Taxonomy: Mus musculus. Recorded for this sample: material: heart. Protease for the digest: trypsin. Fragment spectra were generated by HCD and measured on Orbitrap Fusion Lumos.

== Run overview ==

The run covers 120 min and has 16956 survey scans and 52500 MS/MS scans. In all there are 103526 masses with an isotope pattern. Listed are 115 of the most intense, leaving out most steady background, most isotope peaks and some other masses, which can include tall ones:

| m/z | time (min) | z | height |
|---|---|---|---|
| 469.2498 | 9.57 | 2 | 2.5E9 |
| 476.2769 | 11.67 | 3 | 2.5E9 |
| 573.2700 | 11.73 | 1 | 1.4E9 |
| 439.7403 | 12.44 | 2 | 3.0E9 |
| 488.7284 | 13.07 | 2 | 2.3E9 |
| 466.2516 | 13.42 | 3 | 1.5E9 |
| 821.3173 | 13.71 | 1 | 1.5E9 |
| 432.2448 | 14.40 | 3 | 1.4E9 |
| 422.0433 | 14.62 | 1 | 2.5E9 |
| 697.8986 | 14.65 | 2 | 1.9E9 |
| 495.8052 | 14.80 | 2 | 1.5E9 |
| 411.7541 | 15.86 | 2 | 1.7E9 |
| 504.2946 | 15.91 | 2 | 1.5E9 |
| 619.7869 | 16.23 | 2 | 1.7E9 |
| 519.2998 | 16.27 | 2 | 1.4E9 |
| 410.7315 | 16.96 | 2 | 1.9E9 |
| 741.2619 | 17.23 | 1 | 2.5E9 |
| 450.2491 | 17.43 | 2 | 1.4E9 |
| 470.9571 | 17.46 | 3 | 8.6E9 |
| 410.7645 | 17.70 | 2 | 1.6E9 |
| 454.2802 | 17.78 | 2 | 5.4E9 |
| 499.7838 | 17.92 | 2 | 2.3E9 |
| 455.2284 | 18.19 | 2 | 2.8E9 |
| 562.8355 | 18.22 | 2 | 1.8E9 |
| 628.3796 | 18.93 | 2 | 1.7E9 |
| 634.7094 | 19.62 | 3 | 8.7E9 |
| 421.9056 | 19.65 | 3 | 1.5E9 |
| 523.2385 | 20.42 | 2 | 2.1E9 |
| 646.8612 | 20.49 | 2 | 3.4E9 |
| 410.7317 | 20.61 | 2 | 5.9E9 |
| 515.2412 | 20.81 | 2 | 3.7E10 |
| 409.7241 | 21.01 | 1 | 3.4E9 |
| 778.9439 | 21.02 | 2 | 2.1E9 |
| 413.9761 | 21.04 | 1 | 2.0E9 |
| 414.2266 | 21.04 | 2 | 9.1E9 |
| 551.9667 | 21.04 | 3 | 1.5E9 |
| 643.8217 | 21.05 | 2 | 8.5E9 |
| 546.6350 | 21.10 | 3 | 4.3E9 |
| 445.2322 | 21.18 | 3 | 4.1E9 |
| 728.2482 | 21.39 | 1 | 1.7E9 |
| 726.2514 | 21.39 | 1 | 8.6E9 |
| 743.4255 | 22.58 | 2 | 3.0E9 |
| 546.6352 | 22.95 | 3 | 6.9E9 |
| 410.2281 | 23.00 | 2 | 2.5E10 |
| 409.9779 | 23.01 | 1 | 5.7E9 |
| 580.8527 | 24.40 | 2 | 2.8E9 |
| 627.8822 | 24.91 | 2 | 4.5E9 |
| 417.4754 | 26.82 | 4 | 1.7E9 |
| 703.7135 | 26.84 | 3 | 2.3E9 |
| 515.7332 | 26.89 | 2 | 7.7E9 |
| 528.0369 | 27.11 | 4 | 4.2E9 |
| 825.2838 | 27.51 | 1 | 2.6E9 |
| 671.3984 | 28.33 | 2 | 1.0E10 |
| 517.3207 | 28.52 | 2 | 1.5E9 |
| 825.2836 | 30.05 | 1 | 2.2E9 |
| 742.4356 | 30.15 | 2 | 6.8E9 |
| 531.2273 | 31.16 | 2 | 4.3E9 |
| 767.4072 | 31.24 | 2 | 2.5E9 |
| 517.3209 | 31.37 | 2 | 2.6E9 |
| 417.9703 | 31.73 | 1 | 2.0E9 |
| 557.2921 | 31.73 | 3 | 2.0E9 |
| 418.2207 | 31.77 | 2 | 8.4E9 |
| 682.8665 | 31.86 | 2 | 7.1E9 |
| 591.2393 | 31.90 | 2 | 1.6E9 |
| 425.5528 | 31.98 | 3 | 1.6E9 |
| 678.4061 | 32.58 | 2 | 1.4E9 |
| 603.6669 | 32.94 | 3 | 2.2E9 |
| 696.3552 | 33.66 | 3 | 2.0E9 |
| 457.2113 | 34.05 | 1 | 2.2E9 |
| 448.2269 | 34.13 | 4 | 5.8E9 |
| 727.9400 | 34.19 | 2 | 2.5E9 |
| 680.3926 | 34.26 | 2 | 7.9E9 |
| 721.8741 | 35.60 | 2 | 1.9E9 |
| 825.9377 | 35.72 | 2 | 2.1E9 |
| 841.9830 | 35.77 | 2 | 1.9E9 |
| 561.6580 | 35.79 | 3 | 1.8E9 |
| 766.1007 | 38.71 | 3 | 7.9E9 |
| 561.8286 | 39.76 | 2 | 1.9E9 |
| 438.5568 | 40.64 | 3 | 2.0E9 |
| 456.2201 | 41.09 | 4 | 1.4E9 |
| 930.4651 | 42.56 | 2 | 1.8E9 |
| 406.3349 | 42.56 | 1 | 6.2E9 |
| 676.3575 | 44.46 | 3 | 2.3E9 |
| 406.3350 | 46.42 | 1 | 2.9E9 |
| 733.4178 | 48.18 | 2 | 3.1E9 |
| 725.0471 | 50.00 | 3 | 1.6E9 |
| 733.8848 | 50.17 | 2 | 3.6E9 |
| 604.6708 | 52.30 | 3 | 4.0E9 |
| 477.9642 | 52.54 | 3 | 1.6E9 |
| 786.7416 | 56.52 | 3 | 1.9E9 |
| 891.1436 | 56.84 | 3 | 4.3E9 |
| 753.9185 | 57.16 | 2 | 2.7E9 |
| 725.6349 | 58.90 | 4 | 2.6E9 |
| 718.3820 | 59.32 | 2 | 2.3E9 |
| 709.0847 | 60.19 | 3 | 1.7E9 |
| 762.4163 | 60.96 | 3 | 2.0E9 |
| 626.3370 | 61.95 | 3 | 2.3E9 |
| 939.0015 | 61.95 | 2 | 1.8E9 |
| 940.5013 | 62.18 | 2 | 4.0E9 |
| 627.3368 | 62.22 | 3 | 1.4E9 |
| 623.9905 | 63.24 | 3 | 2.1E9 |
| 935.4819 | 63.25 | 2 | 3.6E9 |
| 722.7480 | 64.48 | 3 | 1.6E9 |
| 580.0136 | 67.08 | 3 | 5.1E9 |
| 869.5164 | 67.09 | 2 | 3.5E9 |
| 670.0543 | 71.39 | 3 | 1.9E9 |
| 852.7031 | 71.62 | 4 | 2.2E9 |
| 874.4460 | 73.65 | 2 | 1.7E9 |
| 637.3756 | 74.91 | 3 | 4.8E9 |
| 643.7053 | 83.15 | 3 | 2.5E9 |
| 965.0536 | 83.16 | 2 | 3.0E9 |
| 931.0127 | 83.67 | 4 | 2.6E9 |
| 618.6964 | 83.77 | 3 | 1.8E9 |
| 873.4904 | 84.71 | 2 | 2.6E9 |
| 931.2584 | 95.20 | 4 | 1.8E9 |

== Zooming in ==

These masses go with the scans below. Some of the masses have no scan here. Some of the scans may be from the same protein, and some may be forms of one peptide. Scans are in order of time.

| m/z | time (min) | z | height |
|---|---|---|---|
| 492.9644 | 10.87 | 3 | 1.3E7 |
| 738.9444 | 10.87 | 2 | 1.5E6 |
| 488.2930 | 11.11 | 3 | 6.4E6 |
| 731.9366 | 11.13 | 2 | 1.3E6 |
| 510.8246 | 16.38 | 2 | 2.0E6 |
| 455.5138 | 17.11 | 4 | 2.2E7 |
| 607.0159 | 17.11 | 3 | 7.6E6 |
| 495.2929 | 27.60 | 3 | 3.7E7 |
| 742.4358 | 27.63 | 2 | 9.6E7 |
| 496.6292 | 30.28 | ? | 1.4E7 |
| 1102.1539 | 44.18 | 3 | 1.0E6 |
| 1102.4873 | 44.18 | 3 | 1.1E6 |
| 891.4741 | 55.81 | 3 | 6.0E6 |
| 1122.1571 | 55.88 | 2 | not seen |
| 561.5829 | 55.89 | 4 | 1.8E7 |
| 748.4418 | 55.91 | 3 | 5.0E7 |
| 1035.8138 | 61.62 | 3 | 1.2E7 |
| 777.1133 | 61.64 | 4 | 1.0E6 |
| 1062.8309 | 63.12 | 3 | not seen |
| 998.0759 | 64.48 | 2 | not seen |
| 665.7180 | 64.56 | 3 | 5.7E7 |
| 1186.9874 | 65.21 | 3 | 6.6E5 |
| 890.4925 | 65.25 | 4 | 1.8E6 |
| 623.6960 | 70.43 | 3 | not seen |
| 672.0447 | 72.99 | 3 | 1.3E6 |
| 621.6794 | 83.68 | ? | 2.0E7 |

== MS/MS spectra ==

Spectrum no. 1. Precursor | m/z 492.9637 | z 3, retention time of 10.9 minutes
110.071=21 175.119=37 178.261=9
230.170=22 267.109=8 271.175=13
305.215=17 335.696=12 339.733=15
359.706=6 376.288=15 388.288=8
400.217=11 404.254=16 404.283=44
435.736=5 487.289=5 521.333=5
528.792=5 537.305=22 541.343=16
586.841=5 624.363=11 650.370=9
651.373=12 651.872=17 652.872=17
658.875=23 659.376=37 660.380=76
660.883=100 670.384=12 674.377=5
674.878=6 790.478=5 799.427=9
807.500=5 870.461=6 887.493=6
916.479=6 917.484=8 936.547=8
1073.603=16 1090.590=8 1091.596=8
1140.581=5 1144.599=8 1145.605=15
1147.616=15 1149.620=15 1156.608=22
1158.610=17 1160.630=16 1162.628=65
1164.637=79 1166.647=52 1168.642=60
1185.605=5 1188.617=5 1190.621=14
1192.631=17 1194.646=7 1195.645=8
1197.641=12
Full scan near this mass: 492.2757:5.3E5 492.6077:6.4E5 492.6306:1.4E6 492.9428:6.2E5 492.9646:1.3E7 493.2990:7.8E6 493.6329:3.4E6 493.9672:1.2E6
Peak assignments: 175.12 y1 +R | 339.73 y3 2+ +AK(tmtpro) | 807.50 y4 +E | 404.25 y4 2+ | 936.55 y5 +E | 1073.60 y6 +H | 537.31 y6 2+ | 404.28 b1 +(tmtpro)-V | 541.34 b2 +H | 271.18 b2 2+ | 670.38 b3 +E | 335.70 b3 2+ | 799.43 b4 +E | 400.22 b4 2+ | 870.46 b5 +A | 435.74 b5 2+ | 790.48 y4-NH3 | 528.79 y6-NH3 2+ | 376.29 a1 | 487.29 parent-NH3 3+ | 110.07 imm. H | 305.22 tag ion
Possible peptides: {"(tmtpro)-VHEEAK(tmtpro)R": "99%"}

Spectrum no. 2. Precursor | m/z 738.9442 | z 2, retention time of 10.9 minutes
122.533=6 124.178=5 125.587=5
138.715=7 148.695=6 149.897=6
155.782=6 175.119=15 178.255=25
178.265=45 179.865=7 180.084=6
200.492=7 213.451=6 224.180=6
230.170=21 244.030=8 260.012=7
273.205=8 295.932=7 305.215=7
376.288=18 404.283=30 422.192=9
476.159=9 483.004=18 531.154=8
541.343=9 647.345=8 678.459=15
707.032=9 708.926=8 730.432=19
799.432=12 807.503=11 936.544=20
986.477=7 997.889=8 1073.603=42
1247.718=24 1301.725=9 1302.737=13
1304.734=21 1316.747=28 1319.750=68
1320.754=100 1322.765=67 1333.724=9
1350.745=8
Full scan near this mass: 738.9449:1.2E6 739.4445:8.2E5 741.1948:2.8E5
The same neutral mass as scan 1, in a different charge state and at about the same time. Recurring here: that scan's b1, b2, b4, y1, y4, y5 and y6.
Peak assignments: 175.12 y1 +R | 678.46 y3 +AK(tmtpro) | 807.50 y4 +E | 936.54 y5 +E | 1073.60 y6 +H | 404.28 b1 +(tmtpro)-V | 541.34 b2 +H | 799.43 b4 +EE | 376.29 a1 | 730.43 parent-NH3 2+ | 305.22 tag ion
Possible peptides: {"(tmtpro)-VHEEAK(tmtpro)R": "99%"}

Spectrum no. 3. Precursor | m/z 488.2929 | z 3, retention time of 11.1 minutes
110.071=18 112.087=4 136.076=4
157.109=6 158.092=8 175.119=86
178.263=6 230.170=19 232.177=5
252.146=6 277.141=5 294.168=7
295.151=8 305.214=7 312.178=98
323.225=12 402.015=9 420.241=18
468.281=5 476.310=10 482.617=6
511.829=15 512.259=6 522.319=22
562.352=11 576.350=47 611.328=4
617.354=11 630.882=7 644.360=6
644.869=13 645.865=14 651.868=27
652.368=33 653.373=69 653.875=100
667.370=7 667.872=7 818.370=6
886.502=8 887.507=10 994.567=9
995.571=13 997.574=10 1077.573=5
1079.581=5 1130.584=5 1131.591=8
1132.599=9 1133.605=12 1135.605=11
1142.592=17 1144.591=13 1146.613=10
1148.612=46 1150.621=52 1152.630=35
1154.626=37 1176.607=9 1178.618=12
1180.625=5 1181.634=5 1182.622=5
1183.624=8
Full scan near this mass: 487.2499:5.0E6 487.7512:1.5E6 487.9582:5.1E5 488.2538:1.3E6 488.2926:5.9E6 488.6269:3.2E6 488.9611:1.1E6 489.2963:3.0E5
Peak assignments: 175.12 y1 +R | 312.18 y2 +H | 512.26 y4 +AE | 611.33 y5 +V | 522.32 y6 2+ +K(tmtpro) | 420.24 b1 +(tmtpro)-D | 476.31 b3 2+ +K(tmtpro)V | 511.83 b4 2+ +A | 576.35 b5 2+ +E | 157.11 y1-H2O | 158.09 y1-NH3 | 294.17 y2-H2O | 295.15 y2-NH3 | 482.62 parent-NH3 3+ | 110.07 imm. H | 112.09 imm. R-NH3 | 305.21 tag ion
Possible peptides: {"(tmtpro)-DK(tmtpro)VAEHR": "99%"}

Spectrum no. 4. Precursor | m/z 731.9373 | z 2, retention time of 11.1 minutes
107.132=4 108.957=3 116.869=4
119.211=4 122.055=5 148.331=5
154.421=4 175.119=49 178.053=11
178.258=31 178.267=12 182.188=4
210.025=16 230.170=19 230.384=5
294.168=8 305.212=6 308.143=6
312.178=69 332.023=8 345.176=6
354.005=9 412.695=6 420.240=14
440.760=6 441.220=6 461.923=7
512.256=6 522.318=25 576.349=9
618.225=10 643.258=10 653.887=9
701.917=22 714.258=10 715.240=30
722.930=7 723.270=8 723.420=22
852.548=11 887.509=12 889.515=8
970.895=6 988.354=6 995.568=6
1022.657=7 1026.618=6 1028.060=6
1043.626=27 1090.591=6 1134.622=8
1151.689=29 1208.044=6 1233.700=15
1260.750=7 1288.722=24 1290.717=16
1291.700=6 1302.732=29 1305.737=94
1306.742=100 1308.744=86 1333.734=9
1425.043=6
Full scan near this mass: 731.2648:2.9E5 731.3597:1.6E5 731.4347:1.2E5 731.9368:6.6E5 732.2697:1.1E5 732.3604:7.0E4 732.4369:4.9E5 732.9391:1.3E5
The same neutral mass as scan 3, at another charge and at about the same time. Shared peaks include that scan's b1, b5 2+, y1, y2, y4 and y6 2+.
Peak assignments: 175.12 y1 +R | 312.18 y2 +H | 441.22 y3 +E | 512.26 y4 +A | 1043.63 y6 +K(tmtpro)V | 522.32 y6 2+ | 420.24 b1 +(tmtpro)-D | 852.55 b2 +K(tmtpro) | 1022.66 b4 +VA | 1151.69 b5 +E | 576.35 b5 2+ | 294.17 y2-H2O | 722.93 parent-H2O 2+ | 723.42 parent-NH3 2+ | 305.21 tag ion
Possible peptides: {"(tmtpro)-DK(tmtpro)VAEHR": "99%"}

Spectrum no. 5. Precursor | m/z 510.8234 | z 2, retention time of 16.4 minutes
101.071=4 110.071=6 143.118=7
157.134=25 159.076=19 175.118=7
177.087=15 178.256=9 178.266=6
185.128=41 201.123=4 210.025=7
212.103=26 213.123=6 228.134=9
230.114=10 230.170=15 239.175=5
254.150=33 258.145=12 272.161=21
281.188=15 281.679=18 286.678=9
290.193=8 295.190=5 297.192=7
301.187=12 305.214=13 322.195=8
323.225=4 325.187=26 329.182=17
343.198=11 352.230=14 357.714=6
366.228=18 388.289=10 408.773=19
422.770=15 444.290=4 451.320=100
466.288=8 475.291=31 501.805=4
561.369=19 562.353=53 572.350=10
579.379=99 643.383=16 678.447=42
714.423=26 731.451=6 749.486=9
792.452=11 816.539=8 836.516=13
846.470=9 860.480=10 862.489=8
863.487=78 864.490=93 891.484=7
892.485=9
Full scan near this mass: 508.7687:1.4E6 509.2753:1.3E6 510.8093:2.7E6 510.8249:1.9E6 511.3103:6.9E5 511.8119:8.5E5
Peak assignments: 451.32 y1 +K(tmtpro) | 579.38 y2 +Q | 678.45 y3 +V | 749.49 y4 +A | 836.52 y5 +S | 185.13 b2 +IA | 272.16 b3 +S | 343.20 b4 +A | 561.37 y2-H2O | 562.35 y2-NH3 | 254.15 b3-H2O | 325.19 b4-H2O | 157.13 a2 | 212.10 internal-ASA-H2O | 230.11 internal-ASA | 258.15 internal-SAV | 329.18 internal-ASAV | 101.07 imm. Q | 305.21 tag ion
Possible peptides: {"IASAVQK(tmtpro)": "98%"}

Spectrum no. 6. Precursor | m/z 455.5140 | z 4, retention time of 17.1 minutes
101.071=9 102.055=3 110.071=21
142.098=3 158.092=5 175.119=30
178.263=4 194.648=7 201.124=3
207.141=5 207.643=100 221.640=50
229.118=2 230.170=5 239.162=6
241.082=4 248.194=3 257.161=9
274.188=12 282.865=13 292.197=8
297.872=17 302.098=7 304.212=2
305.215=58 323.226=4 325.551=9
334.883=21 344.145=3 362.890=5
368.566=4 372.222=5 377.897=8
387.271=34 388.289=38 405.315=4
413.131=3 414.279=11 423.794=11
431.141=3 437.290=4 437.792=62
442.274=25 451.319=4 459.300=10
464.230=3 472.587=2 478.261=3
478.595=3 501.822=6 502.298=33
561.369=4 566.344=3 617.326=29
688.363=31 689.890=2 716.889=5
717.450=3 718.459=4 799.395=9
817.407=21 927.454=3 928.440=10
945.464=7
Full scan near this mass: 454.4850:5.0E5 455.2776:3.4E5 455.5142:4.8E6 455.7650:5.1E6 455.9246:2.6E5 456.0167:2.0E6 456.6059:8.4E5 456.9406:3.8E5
Peak assignments: 175.12 y1 +R | 274.19 y2 +V | 387.27 y3 +I | 502.30 y4 +D | 617.33 y5 +D | 688.36 y6 +A | 817.41 y7 +E | 945.46 y8 +Q | 442.27 b1 +(tmtpro)-H | 221.64 b1 2+ | 437.79 b2 2+ +K(tmtpro) | 292.20 b2 3+ | 501.82 b3 2+ +Q | 334.88 b3 3+ | 566.34 b4 2+ +E | 377.90 b4 3+ | 716.89 b7 2+ +ADD | 478.26 b7 3+ | 158.09 y1-NH3 | 257.16 y2-NH3 | 799.40 y7-H2O | 927.45 y8-H2O | 928.44 y8-NH3 | 464.23 y8-H2O 2+ | 414.28 a1 | 201.12 internal-DI-CO | 229.12 internal-DI | 302.10 internal-ADD | 344.15 internal-DDI | 431.14 internal-EADD | 561.37 internal-K(tmtpro)Q | 101.07 imm. Q | 102.06 imm. E | 110.07 imm. H | 305.22 tag ion | 478.60 b7 3+ isotope
Possible peptides: {"(tmtpro)-HK(tmtpro)QEADDIVR": "99%"}

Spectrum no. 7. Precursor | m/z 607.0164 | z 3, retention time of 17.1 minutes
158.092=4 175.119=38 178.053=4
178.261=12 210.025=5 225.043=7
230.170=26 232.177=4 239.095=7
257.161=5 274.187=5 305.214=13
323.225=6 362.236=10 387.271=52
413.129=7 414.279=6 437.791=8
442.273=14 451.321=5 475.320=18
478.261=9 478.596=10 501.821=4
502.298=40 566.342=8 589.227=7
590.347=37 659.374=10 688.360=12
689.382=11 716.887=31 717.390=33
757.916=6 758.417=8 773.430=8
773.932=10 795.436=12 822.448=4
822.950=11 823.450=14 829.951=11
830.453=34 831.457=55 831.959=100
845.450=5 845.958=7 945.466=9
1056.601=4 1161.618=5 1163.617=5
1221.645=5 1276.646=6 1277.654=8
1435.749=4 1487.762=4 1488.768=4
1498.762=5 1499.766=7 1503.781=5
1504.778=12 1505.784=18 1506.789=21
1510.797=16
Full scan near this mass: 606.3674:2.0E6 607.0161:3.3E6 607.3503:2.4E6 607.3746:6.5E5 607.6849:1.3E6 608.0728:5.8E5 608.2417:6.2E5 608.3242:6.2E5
The same neutral mass as scan 6, in a different charge state and at about the same time. Recurring here: that scan's b4 2+, b7 2+, y1, y2, y3, y4, y6 and y8.
Peak assignments: 175.12 y1 +R | 274.19 y2 +V | 387.27 y3 +I | 502.30 y4 +D | 688.36 y6 +AD | 945.47 y8 +QE | 689.38 y9 2+ +K(tmtpro) | 442.27 b1 +(tmtpro)-H | 437.79 b2 2+ +K(tmtpro) | 501.82 b3 2+ +Q | 566.34 b4 2+ +E | 659.37 b6 2+ +AD | 716.89 b7 2+ +D | 773.43 b8 2+ +I | 158.09 y1-NH3 | 257.16 y2-NH3 | 414.28 a1 | 305.21 tag ion | 717.39 b7 2+ isotope | 773.93 b8 2+ isotope
Possible peptides: {"(tmtpro)-HK(tmtpro)QEADDIVR": "99%"}

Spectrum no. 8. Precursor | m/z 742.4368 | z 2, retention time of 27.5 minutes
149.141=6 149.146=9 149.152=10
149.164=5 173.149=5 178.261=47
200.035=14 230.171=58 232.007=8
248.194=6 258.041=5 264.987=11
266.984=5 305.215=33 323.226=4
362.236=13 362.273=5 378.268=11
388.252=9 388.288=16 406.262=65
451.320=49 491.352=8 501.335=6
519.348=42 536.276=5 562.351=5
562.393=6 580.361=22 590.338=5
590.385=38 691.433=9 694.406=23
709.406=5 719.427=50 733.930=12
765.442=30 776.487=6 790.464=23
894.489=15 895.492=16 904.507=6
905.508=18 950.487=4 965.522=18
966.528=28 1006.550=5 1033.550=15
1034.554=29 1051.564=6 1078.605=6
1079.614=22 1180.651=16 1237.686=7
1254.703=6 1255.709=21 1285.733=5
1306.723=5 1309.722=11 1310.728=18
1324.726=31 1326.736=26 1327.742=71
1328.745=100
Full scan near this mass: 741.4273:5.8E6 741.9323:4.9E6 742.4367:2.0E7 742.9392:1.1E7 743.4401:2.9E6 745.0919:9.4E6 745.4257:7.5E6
Peak assignments: 451.32 y1 +K(tmtpro) | 580.36 y2 +E | 694.41 y3 +N | 765.44 y4 +A | 894.49 y5 +E | 965.52 y6 +A | 1078.61 y7 +I | 406.26 b1 +(tmtpro)-T | 519.35 b2 +I | 590.39 b3 +A | 719.43 b4 +E | 790.46 b5 +A | 904.51 b6 +N | 1033.55 b7 +E | 562.35 y2-H2O | 501.34 b2-H2O | 378.27 a1 | 491.35 a2 | 562.39 a3 | 691.43 a4 | 305.22 tag ion | 895.49 y5 isotope
Possible peptides: {"(tmtpro)-TIAEANEK(tmtpro)": "99%"}

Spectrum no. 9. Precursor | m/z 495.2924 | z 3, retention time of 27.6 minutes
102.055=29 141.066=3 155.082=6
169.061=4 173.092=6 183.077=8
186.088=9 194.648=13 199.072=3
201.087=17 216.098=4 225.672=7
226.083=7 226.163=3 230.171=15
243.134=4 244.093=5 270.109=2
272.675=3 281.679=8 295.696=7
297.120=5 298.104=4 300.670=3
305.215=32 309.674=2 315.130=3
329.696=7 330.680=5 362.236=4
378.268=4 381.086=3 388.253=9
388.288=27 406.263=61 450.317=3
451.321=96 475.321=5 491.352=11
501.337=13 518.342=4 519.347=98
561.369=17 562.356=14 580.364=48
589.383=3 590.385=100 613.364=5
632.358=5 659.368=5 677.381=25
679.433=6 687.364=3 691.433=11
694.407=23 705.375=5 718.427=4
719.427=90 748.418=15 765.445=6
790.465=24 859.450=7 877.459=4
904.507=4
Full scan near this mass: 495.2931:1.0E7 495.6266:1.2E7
Same neutral mass as scan 8, in a different charge state and at about the same time. The peaks in common include scan 8's b3, b4, b5, b6, y1, y2, y3 and y4.
Peak assignments: 451.32 y1 +K(tmtpro) | 226.16 y1 2+ | 580.36 y2 +E | 694.41 y3 +N | 765.45 y4 +A | 406.26 b1 +(tmtpro)-T | 519.35 b2 +I | 590.39 b3 +A | 719.43 b4 +E | 790.47 b5 +A | 904.51 b6 +N | 562.36 y2-H2O | 281.68 y2-H2O 2+ | 677.38 y3-NH3 | 748.42 y4-NH3 | 877.46 y5-NH3 | 501.34 b2-H2O | 378.27 a1 | 491.35 a2 | 691.43 a4 | 173.09 internal-AE-CO | 183.08 internal-AE-H2O | 186.09 internal-AN | 201.09 internal-AE | 216.10 internal-NE-CO | 226.08 internal-NE-H2O | 244.09 internal-NE | 297.12 internal-EAN-H2O | 315.13 internal-EAN | 102.06 imm. E | 305.22 tag ion
Possible peptides: {"(tmtpro)-TIAEANEK(tmtpro)": "99%"}

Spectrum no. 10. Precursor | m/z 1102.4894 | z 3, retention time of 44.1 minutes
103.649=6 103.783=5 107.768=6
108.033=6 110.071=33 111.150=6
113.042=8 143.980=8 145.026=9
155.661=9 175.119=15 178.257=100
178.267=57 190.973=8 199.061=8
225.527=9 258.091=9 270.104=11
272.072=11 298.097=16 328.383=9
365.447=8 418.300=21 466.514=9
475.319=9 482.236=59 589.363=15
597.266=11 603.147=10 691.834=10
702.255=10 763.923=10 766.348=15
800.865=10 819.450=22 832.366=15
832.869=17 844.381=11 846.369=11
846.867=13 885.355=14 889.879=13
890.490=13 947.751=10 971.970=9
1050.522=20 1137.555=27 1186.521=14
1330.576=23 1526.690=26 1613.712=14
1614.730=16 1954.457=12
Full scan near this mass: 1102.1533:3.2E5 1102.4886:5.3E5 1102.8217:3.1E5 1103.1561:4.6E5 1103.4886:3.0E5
Peak assignments: 175.12 y1 +R | 482.24 y4 +SYG | 597.27 y5 +D | 885.36 y7 +QC(cam) | 1186.52 y10 +LST | 1330.58 y12 +GS | 1526.69 y14 +PV | 1613.71 y15 +S | 418.30 b1 +(tmtpro)-L | 475.32 b2 +G | 589.36 b3 +N | 819.45 b5 +TE | 890.49 b6 +A | 1050.52 b7 +C(cam) | 1137.56 b8 +S | 766.35 b11 2+ +PC(cam)H | 846.37 b12 2+ +C(cam) | 889.88 b13 2+ +S | 258.09 internal-PC(cam) | 270.10 internal-C(cam)H-CO | 298.10 internal-C(cam)H | 110.07 imm. H | 846.87 b12 2+ isotope
Possible peptides: {"(tmtpro)-LGNTEAC(cam)SPC(cam)HC(cam)SPVGSLSTQC(cam)DSYGR at M+1": "99%"}

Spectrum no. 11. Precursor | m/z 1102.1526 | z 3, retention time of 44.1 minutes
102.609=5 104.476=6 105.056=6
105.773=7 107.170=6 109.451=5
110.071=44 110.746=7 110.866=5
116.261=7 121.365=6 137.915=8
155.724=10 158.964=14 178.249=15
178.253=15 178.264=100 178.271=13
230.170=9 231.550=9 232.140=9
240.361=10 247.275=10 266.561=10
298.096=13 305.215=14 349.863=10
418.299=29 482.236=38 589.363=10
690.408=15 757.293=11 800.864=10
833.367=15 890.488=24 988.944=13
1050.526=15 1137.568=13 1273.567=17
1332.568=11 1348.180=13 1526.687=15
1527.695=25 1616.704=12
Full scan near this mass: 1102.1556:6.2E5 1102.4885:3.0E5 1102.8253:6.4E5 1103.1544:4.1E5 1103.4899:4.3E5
Peak assignments: 232.14 y2 +GR | 482.24 y4 +SY | 757.29 y6 +C(cam)D | 1273.57 y11 | 1526.69 y14 +PVG | 418.30 b1 +(tmtpro)-L | 589.36 b3 +GN | 690.41 b4 +T | 890.49 b6 +EA | 1050.53 b7 +C(cam) | 1137.57 b8 +S | 110.07 imm. H | 305.22 tag ion | 1527.70 y14 isotope
Possible peptides: {"(tmtpro)-LGNTEAC(cam)SPC(cam)HC(cam)SPVGSLSTQC(cam)DSYGR": "90%"}

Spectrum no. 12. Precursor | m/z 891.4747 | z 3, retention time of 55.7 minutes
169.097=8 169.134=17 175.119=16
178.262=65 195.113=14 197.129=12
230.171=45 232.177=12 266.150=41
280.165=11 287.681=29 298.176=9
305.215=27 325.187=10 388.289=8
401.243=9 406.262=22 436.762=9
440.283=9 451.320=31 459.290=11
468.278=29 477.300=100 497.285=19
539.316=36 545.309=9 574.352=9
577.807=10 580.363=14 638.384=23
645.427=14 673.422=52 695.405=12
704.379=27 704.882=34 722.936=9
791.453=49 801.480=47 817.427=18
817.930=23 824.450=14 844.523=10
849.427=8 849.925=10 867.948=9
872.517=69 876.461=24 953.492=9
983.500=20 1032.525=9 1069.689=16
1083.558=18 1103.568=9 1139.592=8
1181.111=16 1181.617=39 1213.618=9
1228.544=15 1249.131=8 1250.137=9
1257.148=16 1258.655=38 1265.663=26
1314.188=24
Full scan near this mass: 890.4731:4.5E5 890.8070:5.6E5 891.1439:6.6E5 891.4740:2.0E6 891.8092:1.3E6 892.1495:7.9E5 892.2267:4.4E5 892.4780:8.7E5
Peak assignments: 451.32 y1 +K(tmtpro) | 580.36 y2 +E | 1069.69 y4 +GK(tmtpro) | 722.94 y7 2+ +FEV | 468.28 b1 +(tmtpro)-Y | 539.32 b2 +A | 638.38 b3 +V | 695.41 b4 +G | 824.45 b5 +E | 953.49 b6 +E | 1228.54 b8 +C(cam)D | 440.28 a1 | 305.22 tag ion
Possible peptides: {"(tmtpro)-YAVGEEC(cam)DFEVGK(tmtpro)EK(tmtpro)": "99%"}

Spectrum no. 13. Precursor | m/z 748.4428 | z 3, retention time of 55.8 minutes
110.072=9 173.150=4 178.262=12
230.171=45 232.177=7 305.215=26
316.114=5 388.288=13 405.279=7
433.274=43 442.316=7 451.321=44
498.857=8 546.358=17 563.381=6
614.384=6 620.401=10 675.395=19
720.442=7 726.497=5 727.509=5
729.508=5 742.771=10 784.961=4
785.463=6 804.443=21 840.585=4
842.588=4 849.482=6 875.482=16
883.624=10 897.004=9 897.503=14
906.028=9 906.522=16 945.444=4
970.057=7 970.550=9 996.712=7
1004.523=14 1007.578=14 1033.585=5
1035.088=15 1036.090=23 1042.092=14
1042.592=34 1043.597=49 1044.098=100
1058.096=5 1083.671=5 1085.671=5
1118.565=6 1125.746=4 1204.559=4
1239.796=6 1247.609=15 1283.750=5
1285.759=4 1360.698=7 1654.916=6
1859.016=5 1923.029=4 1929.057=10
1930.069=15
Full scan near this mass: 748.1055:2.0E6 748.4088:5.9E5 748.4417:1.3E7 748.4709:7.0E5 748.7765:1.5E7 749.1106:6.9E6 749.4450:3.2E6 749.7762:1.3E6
Peak assignments: 451.32 y1 +K(tmtpro) | 883.62 y2 +K(tmtpro) | 442.32 y2 2+ | 996.71 y3 +L | 498.86 y3 2+ | 1125.75 y4 +E | 563.38 y4 2+ | 1239.80 y5 +N | 620.40 y5 2+ | 720.44 y7 2+ +AE | 784.96 y8 2+ +E | 849.48 y9 2+ +E | 906.03 y10 2+ +L | 433.27 b1 +(tmtpro)-Q | 546.36 b2 +L | 675.40 b3 +E | 804.44 b4 +E | 875.48 b5 +A | 1004.52 b6 +E | 1118.57 b7 +N | 1247.61 b8 +E | 1360.70 b9 +L | 897.00 b10 2+ +K(tmtpro) | 897.50 y10-NH3 2+ | 405.28 a1 | 742.77 parent-NH3 3+ | 305.22 tag ion | 785.46 y8 2+ isotope | 906.52 y10 2+ isotope
Possible peptides: {"(tmtpro)-QLEEAENELK(tmtpro)K(tmtpro)": "99%"}

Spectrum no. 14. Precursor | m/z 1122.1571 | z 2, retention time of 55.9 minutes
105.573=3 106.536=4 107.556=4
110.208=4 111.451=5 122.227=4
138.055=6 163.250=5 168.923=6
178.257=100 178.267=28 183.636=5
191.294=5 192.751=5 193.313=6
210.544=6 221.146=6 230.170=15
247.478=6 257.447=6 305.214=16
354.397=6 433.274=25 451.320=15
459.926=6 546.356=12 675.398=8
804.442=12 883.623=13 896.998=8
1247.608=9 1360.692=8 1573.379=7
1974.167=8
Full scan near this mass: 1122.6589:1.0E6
Same neutral mass as scan 13, at another charge and at about the same time. Recurring here: scan 13's b2, b3, b4, b8, b9, b10 2+, y1 and y2.
Peak assignments: 451.32 y1 +K(tmtpro) | 883.62 y2 +K(tmtpro) | 433.27 b1 +(tmtpro)-Q | 546.36 b2 +L | 675.40 b3 +E | 804.44 b4 +E | 1247.61 b8 | 1360.69 b9 +L | 897.00 b10 2+ +K(tmtpro) | 305.21 tag ion
Possible peptides: {"(tmtpro)-QLEEAENELK(tmtpro)K(tmtpro)": "99%"}

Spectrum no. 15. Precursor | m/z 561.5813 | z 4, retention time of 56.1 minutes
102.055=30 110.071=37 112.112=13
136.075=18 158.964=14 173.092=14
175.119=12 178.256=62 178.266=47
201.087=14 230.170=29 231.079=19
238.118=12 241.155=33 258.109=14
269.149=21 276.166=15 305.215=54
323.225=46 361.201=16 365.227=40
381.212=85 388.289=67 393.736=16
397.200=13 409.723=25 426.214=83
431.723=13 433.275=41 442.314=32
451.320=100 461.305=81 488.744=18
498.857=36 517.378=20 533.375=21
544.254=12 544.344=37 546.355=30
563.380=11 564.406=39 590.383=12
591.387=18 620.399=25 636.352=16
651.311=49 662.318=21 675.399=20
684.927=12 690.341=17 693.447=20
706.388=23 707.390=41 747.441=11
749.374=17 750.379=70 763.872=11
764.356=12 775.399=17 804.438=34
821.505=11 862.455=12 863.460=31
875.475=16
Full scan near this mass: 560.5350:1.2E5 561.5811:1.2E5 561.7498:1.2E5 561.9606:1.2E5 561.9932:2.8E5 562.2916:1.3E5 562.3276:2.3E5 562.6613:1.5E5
The same neutral mass as scan 14, at another charge and at about the same time. Shared peaks include scan 14's b1, b2, b3, b4 and y1.
Peak assignments: 451.32 y1 +K(tmtpro) | 442.31 y2 2+ +K(tmtpro) | 498.86 y3 2+ +L | 563.38 y4 2+ +E | 620.40 y5 2+ +N | 684.93 y6 2+ +E | 433.28 b1 +(tmtpro)-Q | 546.36 b2 +L | 675.40 b3 +E | 804.44 b4 +E | 875.48 b5 +A | 102.06 imm. E | 305.22 tag ion
Possible peptides: {"(tmtpro)-QLEEAENELK(tmtpro)K(tmtpro)": "99%"}
Likely also present: (tmtpro)-GC(cam)EVIQEIK(tmtpro) (3+), giving 564.41 y2 | 651.31 b3 | 693.45 y3 | 750.38 b4 | 821.51 y4 | 863.46 b5

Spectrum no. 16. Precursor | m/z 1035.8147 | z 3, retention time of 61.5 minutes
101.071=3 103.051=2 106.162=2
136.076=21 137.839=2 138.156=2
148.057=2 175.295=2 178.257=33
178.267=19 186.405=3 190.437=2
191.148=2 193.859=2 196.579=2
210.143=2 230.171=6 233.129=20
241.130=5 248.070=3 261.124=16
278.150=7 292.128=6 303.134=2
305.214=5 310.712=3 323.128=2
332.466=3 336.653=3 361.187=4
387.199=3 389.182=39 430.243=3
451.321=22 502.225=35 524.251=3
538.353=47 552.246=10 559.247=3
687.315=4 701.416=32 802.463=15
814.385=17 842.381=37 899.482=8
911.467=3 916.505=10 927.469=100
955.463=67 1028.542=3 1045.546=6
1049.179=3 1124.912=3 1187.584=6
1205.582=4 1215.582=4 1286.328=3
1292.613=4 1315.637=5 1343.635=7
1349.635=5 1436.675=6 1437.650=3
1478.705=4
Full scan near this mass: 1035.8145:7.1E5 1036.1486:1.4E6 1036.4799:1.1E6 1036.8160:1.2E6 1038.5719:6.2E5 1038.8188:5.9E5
Peak assignments: 451.32 y1 +K(tmtpro) | 538.35 y2 +S | 701.42 y3 +Y | 802.46 y4 +T | 916.51 y5 +N | 1045.55 y6 +E | 1205.58 y7 +C(cam) | 1292.61 y8 +S | 1349.64 y9 +G | 1436.68 y10 +S | 387.20 b3 +TRE | 502.23 b4 +D | 559.25 b5 +G | 842.38 b7 +PW | 955.46 b8 +I | 1215.58 b10 +PY | 1343.64 b11 +Q | 899.48 y5-NH3 | 241.13 b2-NH3 | 814.39 a7 | 927.47 a8 | 1187.58 a10 | 1315.64 a11 | 233.13 internal-PY-CO | 248.07 internal-SC(cam) | 261.12 internal-PY | 292.13 internal-YQ | 389.18 internal-PYQ | 552.25 internal-PYQY | 101.07 imm. Q | 136.08 imm. Y | 305.21 tag ion
Possible peptides: {"TREDGPWIPYQYYSGSC(cam)ENTYSK(tmtpro)": "99%"}

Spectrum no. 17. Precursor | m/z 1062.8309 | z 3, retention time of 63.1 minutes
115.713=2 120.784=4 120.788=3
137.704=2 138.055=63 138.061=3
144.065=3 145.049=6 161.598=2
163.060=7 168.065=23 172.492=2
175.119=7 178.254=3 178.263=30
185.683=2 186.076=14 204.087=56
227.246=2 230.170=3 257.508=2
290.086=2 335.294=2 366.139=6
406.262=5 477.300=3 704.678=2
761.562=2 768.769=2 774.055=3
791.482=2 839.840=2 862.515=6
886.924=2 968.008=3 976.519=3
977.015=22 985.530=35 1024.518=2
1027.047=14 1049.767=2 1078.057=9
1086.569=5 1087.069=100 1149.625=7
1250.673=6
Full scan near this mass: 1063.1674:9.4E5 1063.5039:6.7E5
Peak assignments: 175.12 y1 +R | 791.48 y6 | 862.52 y7 +A | 1149.63 y10 +SAE | 1250.67 y11 +T | 406.26 b1 +(tmtpro)-T | 477.30 b2 +A | 138.06 HexNAc fragment oxonium | 144.07 HexNAc fragment oxonium | 168.07 HexNAc-2H2O oxonium | 186.08 HexNAc-H2O oxonium | 204.09 HexNAc oxonium | 366.14 HexHexNAc oxonium | 985.53 Y0 2+ | 1087.07 Y1 2+
Possible peptides: {"(tmtpro)-TAN(HexNAc2Hex5)ETSAEAYNLLLR": "90%"}

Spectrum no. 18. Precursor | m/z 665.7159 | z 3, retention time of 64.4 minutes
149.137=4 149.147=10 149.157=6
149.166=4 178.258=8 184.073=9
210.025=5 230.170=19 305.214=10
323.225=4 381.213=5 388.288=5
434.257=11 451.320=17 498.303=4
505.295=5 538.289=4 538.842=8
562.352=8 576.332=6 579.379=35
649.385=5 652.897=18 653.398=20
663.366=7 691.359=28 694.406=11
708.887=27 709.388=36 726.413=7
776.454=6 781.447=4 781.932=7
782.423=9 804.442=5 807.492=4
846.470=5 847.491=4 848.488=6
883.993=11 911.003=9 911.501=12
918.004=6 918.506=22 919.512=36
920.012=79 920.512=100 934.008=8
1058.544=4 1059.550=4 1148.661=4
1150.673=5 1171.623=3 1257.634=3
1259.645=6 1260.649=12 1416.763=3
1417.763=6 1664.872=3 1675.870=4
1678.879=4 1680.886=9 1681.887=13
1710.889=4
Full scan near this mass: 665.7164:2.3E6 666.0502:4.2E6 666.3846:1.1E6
Peak assignments: 451.32 y1 +K(tmtpro) | 579.38 y2 +Q | 694.41 y3 +D | 807.49 y4 +I | 538.84 y6 2+ +RL | 652.90 y8 2+ +LD | 781.45 y11 2+ +AAD | 434.26 b1 +(tmtpro)-E | 505.30 b2 +A | 576.33 b3 +A | 691.36 b4 +D | 804.44 b5 +L | 538.29 b7 2+ +DR | 1416.76 b10 +LID | 708.89 b10 2+ | 562.35 y2-NH3 | 1058.54 b7-NH3 | 1171.62 b8-NH3 | 663.37 a4 | 498.30 internal-LDRL | 305.21 tag ion | 653.40 y8 2+ isotope | 709.39 b10 2+ isotope | 1059.55 b7-NH3 isotope
Possible peptides: {"(tmtpro)-EAADLDRLIDQK(tmtpro)": "99%"}

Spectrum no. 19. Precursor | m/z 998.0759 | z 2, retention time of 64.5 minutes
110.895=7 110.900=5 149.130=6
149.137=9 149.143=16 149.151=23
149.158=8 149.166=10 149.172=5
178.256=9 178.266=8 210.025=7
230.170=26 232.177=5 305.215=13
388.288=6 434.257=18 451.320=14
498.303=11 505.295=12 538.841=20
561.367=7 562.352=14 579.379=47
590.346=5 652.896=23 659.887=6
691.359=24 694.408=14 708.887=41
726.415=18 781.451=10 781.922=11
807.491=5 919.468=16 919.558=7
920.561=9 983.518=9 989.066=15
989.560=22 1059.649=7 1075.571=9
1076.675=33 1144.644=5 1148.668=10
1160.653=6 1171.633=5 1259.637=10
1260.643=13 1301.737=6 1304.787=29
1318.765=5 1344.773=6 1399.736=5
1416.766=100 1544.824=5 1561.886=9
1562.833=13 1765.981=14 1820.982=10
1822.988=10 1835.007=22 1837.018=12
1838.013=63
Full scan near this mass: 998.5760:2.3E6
The same neutral mass as scan 18, in a different charge state and at about the same time. Recurring here: that scan's b10 2+, y1, y2, y3, y4, y6 2+, y8 2+ and y11 2+.
Peak assignments: 451.32 y1 +K(tmtpro) | 579.38 y2 +Q | 694.41 y3 +D | 807.49 y4 +I | 1076.68 y6 +RL | 538.84 y6 2+ | 1304.79 y8 +LD | 652.90 y8 2+ | 1561.89 y11 +AAD | 781.45 y11 2+ | 434.26 b1 +(tmtpro)-E | 505.30 b2 +A | 691.36 b4 +AD | 919.47 b6 +LD | 1075.57 b7 +R | 1301.74 b9 +LI | 1416.77 b10 +D | 708.89 b10 2+ | 1544.82 b11 +Q | 561.37 y2-H2O | 562.35 y2-NH3 | 1059.65 y6-NH3 | 1171.63 b8-NH3 | 1399.74 b10-NH3 | 989.07 parent-H2O 2+ | 989.56 parent-NH3 2+ | 498.30 internal-LDRL | 305.22 tag ion
Possible peptides: {"(tmtpro)-EAADLDRLIDQK(tmtpro)": "99%"}

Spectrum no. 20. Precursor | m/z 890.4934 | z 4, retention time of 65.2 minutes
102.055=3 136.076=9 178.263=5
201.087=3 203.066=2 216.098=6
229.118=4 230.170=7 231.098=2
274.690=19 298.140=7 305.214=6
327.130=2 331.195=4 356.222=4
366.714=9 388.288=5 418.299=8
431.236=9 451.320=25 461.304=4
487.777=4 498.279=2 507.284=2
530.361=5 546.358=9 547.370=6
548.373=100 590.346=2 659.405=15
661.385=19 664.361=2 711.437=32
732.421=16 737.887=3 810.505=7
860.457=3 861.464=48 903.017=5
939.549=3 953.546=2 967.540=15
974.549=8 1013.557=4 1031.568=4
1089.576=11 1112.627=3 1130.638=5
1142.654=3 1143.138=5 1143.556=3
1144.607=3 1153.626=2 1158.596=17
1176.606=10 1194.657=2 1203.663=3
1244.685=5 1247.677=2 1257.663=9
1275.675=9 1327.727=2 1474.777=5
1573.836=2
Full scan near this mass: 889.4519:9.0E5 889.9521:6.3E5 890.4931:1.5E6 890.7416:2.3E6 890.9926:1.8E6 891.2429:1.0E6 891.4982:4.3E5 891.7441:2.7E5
Peak assignments: 451.32 y1 +K(tmtpro) | 548.37 y2 +P | 274.69 y2 2+ | 711.44 y3 +Y | 356.22 y3 2+ | 810.51 y4 +V | 939.55 y5 +E | 418.30 b1 +(tmtpro)-L | 546.36 b2 +Q | 661.39 b3 +D | 732.42 b4 +A | 861.46 b5 +E | 974.55 b6 +L | 1089.58 b7 +D | 1176.61 b8 +S | 1275.68 b9 +V | 903.02 b11 2+ +PK(tmtpro) | 967.54 b12 2+ +E | 1153.63 b16 2+ | 530.36 y2-H2O | 1158.60 b8-H2O | 1257.66 b9-H2O | 1247.68 a9 | 201.09 internal-AE | 203.07 internal-DS | 216.10 internal-NT | 229.12 internal-LD | 231.10 internal-TE | 659.41 internal-PK(tmtpro)E | 102.06 imm. E | 136.08 imm. Y | 305.21 tag ion
Possible peptides: {"(tmtpro)-LQDAELDSVPK(tmtpro)EPSSTVNTEVYPK(tmtpro)": "99%"}

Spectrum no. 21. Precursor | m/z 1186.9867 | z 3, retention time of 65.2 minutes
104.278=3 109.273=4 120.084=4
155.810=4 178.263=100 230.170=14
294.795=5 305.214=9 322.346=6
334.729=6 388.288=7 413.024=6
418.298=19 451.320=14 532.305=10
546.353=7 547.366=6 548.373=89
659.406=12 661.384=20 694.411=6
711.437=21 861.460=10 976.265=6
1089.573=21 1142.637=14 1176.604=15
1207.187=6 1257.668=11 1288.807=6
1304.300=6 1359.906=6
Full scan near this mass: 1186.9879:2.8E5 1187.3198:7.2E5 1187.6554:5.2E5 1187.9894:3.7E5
Same neutral mass as scan 20, in a different charge state and at about the same time. Shared peaks include scan 20's b2, b3, b5, b7, b8, y1, y2 and y3.
Peak assignments: 451.32 y1 +K(tmtpro) | 548.37 y2 +P | 711.44 y3 +Y | 1142.64 y15 2+ | 418.30 b1 +(tmtpro)-L | 546.35 b2 +Q | 661.38 b3 +D | 861.46 b5 +AE | 1089.57 b7 +LD | 1176.60 b8 +S | 694.41 y3-NH3 | 1257.67 b9-H2O | 659.41 internal-PK(tmtpro)E | 305.21 tag ion
Possible peptides: {"(tmtpro)-LQDAELDSVPK(tmtpro)EPSSTVNTEVYPK(tmtpro)": "90%"}

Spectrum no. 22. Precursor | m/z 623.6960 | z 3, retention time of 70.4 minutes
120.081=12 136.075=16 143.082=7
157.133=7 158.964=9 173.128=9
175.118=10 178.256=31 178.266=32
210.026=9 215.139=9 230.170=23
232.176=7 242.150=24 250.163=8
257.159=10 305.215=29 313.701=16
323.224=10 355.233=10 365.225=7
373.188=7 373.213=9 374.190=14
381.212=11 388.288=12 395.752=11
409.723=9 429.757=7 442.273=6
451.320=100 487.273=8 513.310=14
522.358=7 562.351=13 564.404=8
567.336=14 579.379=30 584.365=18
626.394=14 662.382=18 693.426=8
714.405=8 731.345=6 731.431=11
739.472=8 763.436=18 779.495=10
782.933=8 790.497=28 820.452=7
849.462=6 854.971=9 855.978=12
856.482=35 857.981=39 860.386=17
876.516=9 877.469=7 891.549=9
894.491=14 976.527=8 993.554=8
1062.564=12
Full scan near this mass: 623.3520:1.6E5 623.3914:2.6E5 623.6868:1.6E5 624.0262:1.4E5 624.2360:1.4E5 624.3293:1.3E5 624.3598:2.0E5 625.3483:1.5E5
Peak assignments: 175.12 y1 +R | 584.37 y5 | 731.43 y6 +F | 894.49 y7 +Y | 993.55 y8 +V | 662.38 b3 +(tmtpro)-PPY | 763.44 b4 +T | 876.52 b5 +I | 567.34 y5-NH3 | 714.41 y6-NH3 | 877.47 y7-NH3 | 976.53 y8-NH3 | 120.08 imm. F | 136.08 imm. Y | 305.22 tag ion
Possible peptides: {"(tmtpro)-PPYTIVYFPVRGR": "99%"}

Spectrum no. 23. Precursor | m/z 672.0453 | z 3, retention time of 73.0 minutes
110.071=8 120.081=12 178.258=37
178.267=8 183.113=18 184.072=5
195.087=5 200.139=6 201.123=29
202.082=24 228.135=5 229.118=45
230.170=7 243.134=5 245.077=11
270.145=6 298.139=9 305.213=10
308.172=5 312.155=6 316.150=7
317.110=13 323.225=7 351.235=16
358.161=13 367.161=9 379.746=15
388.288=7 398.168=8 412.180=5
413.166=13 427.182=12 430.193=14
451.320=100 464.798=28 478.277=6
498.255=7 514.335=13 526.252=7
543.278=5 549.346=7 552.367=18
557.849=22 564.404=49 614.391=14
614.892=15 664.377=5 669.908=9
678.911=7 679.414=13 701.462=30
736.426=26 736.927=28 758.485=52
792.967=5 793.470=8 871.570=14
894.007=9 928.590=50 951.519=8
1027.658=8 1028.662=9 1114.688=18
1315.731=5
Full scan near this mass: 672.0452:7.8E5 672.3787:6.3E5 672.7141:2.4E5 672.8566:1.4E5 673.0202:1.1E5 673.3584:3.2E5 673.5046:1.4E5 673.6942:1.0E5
Peak assignments: 451.32 y1 +K(tmtpro) | 564.40 y2 +L | 701.46 y3 +H | 351.24 y3 2+ | 758.49 y4 +G | 379.75 y4 2+ | 871.57 y5 +L | 928.59 y6 +G | 464.80 y6 2+ | 1027.66 y7 +V | 514.34 y7 2+ | 1114.69 y8 +S | 557.85 y8 2+ | 614.39 y9 2+ +L | 678.91 y10 2+ +E | 736.43 y11 2+ +D | 792.97 y12 2+ +L | 229.12 b2 +ID | 316.15 b3 +S | 430.19 b4 +N | 543.28 b5 +L | 669.91 y10-H2O 2+ | 298.14 b3-H2O | 412.18 b4-H2O | 413.17 b4-NH3 | 526.25 b5-NH3 | 201.12 a2 | 184.07 internal-SN-H2O | 195.09 internal-GH | 200.14 internal-NL-CO | 202.08 internal-SN | 228.14 internal-NL | 243.13 internal-EL | 245.08 internal-DE | 308.17 internal-LGH | 317.11 internal-DSN | 358.16 internal-LDE | 110.07 imm. H | 305.21 tag ion | 614.89 y9 2+ isotope | 736.93 y11 2+ isotope | 793.47 y12 2+ isotope | 1028.66 y7 isotope
Possible peptides: {"IDSNLDELSVGLGHLK(tmtpro)": "99%"}

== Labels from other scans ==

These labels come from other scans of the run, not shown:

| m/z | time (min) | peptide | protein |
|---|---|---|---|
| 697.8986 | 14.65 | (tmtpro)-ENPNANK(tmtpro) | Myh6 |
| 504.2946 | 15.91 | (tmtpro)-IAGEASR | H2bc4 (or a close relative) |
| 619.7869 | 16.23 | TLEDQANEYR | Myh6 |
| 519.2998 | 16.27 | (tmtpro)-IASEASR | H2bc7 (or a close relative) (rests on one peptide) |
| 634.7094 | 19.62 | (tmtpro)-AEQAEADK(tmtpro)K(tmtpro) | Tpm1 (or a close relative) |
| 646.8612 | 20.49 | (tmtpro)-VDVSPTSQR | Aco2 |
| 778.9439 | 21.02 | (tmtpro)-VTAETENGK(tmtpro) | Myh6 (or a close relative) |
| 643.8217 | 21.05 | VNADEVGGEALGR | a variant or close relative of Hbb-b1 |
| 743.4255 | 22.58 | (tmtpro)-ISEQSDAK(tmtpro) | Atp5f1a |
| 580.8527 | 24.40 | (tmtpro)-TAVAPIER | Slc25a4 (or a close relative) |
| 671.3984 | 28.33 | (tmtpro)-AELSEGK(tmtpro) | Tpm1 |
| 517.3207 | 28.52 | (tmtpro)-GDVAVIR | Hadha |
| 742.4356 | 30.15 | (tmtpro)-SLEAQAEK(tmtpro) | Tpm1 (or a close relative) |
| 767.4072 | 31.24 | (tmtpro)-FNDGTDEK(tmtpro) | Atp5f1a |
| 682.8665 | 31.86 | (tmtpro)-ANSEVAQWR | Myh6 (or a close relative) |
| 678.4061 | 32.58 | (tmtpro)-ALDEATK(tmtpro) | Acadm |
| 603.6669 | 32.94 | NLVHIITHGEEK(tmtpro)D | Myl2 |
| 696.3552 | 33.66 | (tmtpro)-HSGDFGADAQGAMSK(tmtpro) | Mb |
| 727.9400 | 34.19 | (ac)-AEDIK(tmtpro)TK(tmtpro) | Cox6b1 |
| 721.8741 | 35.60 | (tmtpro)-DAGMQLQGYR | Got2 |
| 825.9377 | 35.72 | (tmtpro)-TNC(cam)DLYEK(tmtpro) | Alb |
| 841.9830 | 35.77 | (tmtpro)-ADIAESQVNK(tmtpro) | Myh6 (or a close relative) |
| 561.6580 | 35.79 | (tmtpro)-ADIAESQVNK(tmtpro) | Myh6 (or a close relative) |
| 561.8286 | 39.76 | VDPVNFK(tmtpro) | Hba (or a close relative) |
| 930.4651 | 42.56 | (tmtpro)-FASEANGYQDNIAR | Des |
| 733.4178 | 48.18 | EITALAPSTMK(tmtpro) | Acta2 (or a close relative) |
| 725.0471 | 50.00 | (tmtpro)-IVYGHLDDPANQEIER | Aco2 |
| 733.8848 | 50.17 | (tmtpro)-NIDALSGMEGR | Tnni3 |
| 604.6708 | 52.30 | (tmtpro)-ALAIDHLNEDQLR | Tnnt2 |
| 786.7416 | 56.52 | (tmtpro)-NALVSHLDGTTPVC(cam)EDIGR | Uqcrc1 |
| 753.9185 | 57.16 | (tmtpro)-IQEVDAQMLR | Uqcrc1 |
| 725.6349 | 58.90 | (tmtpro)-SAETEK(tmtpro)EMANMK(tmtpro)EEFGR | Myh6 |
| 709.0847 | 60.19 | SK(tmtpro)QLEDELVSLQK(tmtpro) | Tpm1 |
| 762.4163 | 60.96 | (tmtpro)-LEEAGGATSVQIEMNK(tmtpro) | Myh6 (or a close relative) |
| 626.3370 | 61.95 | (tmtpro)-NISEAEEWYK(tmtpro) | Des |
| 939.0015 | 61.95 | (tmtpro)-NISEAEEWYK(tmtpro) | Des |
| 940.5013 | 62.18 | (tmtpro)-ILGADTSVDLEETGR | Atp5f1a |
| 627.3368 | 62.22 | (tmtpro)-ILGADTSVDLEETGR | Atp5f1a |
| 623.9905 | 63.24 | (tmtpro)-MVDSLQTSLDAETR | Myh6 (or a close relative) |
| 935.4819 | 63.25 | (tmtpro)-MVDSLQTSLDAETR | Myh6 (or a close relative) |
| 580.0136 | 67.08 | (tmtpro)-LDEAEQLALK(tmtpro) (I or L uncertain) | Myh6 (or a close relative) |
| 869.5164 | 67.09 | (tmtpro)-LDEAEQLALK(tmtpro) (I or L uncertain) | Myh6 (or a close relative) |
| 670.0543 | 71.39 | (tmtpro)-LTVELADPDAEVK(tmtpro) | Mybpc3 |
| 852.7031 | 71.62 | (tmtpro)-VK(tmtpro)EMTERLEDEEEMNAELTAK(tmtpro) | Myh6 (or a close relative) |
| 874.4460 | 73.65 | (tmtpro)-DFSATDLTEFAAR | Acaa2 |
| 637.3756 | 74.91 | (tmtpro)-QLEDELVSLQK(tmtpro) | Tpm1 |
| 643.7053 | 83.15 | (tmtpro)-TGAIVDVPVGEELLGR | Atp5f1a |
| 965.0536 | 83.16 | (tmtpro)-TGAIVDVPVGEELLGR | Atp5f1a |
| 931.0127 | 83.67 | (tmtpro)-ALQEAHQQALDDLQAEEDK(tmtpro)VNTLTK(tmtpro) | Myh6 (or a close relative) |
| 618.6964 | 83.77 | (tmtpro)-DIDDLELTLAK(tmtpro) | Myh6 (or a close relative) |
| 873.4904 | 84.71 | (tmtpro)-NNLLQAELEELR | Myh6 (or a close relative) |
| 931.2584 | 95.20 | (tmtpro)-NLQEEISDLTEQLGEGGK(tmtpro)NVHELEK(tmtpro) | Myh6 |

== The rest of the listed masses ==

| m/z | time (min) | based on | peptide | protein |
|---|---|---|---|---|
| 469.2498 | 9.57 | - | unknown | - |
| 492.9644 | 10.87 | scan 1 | (tmtpro)-VHEEAK(tmtpro)R | Lamc1 |
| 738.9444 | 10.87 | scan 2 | (tmtpro)-VHEEAK(tmtpro)R | Lamc1 |
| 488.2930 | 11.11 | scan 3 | (tmtpro)-DK(tmtpro)VAEHR | a variant or close relative of Lamc1 |
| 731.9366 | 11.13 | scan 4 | (tmtpro)-DK(tmtpro)VAEHR | a variant or close relative of Lamc1 |
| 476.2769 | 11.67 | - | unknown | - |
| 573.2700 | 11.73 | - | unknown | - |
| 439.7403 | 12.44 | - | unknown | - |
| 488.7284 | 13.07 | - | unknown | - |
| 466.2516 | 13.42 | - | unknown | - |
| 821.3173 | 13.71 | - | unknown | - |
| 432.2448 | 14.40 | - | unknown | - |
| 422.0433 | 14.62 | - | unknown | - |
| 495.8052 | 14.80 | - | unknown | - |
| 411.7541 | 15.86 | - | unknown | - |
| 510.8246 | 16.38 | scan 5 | IASAVQK(tmtpro) | Lamc1 |
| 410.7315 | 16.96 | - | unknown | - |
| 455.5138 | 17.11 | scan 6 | (tmtpro)-HK(tmtpro)QEADDIVR | Lamc1 |
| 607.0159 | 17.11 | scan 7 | (tmtpro)-HK(tmtpro)QEADDIVR | Lamc1 |
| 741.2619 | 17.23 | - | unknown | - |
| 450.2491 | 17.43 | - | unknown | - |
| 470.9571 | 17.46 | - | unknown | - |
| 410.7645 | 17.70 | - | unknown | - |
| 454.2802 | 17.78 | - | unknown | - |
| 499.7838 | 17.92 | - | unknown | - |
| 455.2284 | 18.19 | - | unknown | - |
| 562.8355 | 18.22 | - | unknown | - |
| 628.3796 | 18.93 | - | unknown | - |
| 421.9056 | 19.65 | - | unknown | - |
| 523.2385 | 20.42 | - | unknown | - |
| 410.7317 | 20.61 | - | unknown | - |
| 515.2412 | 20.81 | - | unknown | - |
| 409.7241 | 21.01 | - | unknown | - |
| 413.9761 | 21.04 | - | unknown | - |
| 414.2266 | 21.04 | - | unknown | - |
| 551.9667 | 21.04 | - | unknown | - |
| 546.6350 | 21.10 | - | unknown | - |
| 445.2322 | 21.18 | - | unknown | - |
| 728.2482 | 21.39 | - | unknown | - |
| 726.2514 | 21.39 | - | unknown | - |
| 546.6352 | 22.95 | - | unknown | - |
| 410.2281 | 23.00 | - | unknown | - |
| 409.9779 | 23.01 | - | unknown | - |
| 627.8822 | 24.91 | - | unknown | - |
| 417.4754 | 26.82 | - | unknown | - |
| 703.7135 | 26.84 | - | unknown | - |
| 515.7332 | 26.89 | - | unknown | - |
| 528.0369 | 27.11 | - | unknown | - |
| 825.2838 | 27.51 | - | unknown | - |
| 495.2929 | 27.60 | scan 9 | (tmtpro)-TIAEANEK(tmtpro) | Lamc1 |
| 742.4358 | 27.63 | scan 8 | (tmtpro)-TIAEANEK(tmtpro) | Lamc1 |
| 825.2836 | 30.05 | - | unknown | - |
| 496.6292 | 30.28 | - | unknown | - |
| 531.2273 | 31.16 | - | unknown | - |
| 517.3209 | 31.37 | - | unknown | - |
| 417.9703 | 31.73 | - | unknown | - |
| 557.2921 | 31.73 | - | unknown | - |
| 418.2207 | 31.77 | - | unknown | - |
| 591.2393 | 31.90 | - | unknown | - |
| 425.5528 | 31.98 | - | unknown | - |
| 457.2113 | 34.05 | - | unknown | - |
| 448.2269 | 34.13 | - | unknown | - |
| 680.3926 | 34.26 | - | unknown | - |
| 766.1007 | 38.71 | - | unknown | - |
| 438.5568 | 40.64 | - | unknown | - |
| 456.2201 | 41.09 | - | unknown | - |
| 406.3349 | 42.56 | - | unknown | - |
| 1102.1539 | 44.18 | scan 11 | (tmtpro)-LGNTEAC(cam)SPC(cam)HC(cam)SPVGSLSTQC(cam)DSYGR | Lamc1 |
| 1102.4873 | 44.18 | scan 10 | (tmtpro)-LGNTEAC(cam)SPC(cam)HC(cam)SPVGSLSTQC(cam)DSYGR at M+1 | Lamc1 |
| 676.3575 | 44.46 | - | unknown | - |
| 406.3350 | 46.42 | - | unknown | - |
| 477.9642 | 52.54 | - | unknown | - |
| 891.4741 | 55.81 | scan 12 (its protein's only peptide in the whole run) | (tmtpro)-YAVGEEC(cam)DFEVGK(tmtpro)EK(tmtpro) | Baz1b (rests on one peptide) |
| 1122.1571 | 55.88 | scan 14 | (tmtpro)-QLEEAENELK(tmtpro)K(tmtpro) | a variant or close relative of Lamc1 |
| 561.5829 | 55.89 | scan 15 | (tmtpro)-QLEEAENELK(tmtpro)K(tmtpro) | a variant or close relative of Lamc1 |
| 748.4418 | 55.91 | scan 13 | (tmtpro)-QLEEAENELK(tmtpro)K(tmtpro) | a variant or close relative of Lamc1 |
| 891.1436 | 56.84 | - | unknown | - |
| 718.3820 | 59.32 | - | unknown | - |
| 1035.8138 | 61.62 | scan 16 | TREDGPWIPYQYYSGSC(cam)ENTYSK(tmtpro) | Lamc1 |
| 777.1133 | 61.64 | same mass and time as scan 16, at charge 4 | TREDGPWIPYQYYSGSC(cam)ENTYSK(tmtpro) | Lamc1 |
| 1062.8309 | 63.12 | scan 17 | (tmtpro)-TAN(HexNAc2Hex5)ETSAEAYNLLLR | Lamc1 |
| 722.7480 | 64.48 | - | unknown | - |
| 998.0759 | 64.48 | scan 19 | (tmtpro)-EAADLDRLIDQK(tmtpro) | Lamc1 |
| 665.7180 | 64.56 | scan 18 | (tmtpro)-EAADLDRLIDQK(tmtpro) | Lamc1 |
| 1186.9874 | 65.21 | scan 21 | (tmtpro)-LQDAELDSVPK(tmtpro)EPSSTVNTEVYPK(tmtpro) | Snap29 |
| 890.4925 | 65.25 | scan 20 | (tmtpro)-LQDAELDSVPK(tmtpro)EPSSTVNTEVYPK(tmtpro) | Snap29 |
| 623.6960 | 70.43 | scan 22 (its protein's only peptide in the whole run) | (tmtpro)-PPYTIVYFPVRGR | Gstp1 (rests on one peptide) |
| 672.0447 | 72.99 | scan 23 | IDSNLDELSVGLGHLK(tmtpro) | Snap29 |
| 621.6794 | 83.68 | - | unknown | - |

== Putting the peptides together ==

- Scans 1, 2, 3, 4, 5, 6, 7, 8, 9, 10, 11, 13, 14, 15, 16, 17, 18 and 19: 10 peptides of Laminin subunit gamma-1 (Lamc1, P02468) or of its close relatives.
- Scans 20, 21 and 23: 2 peptides of Synaptosomal-associated protein 29 (Snap29, Q9ERB0). These scans cover residues 170-193 and 204-219 of its 260 residues.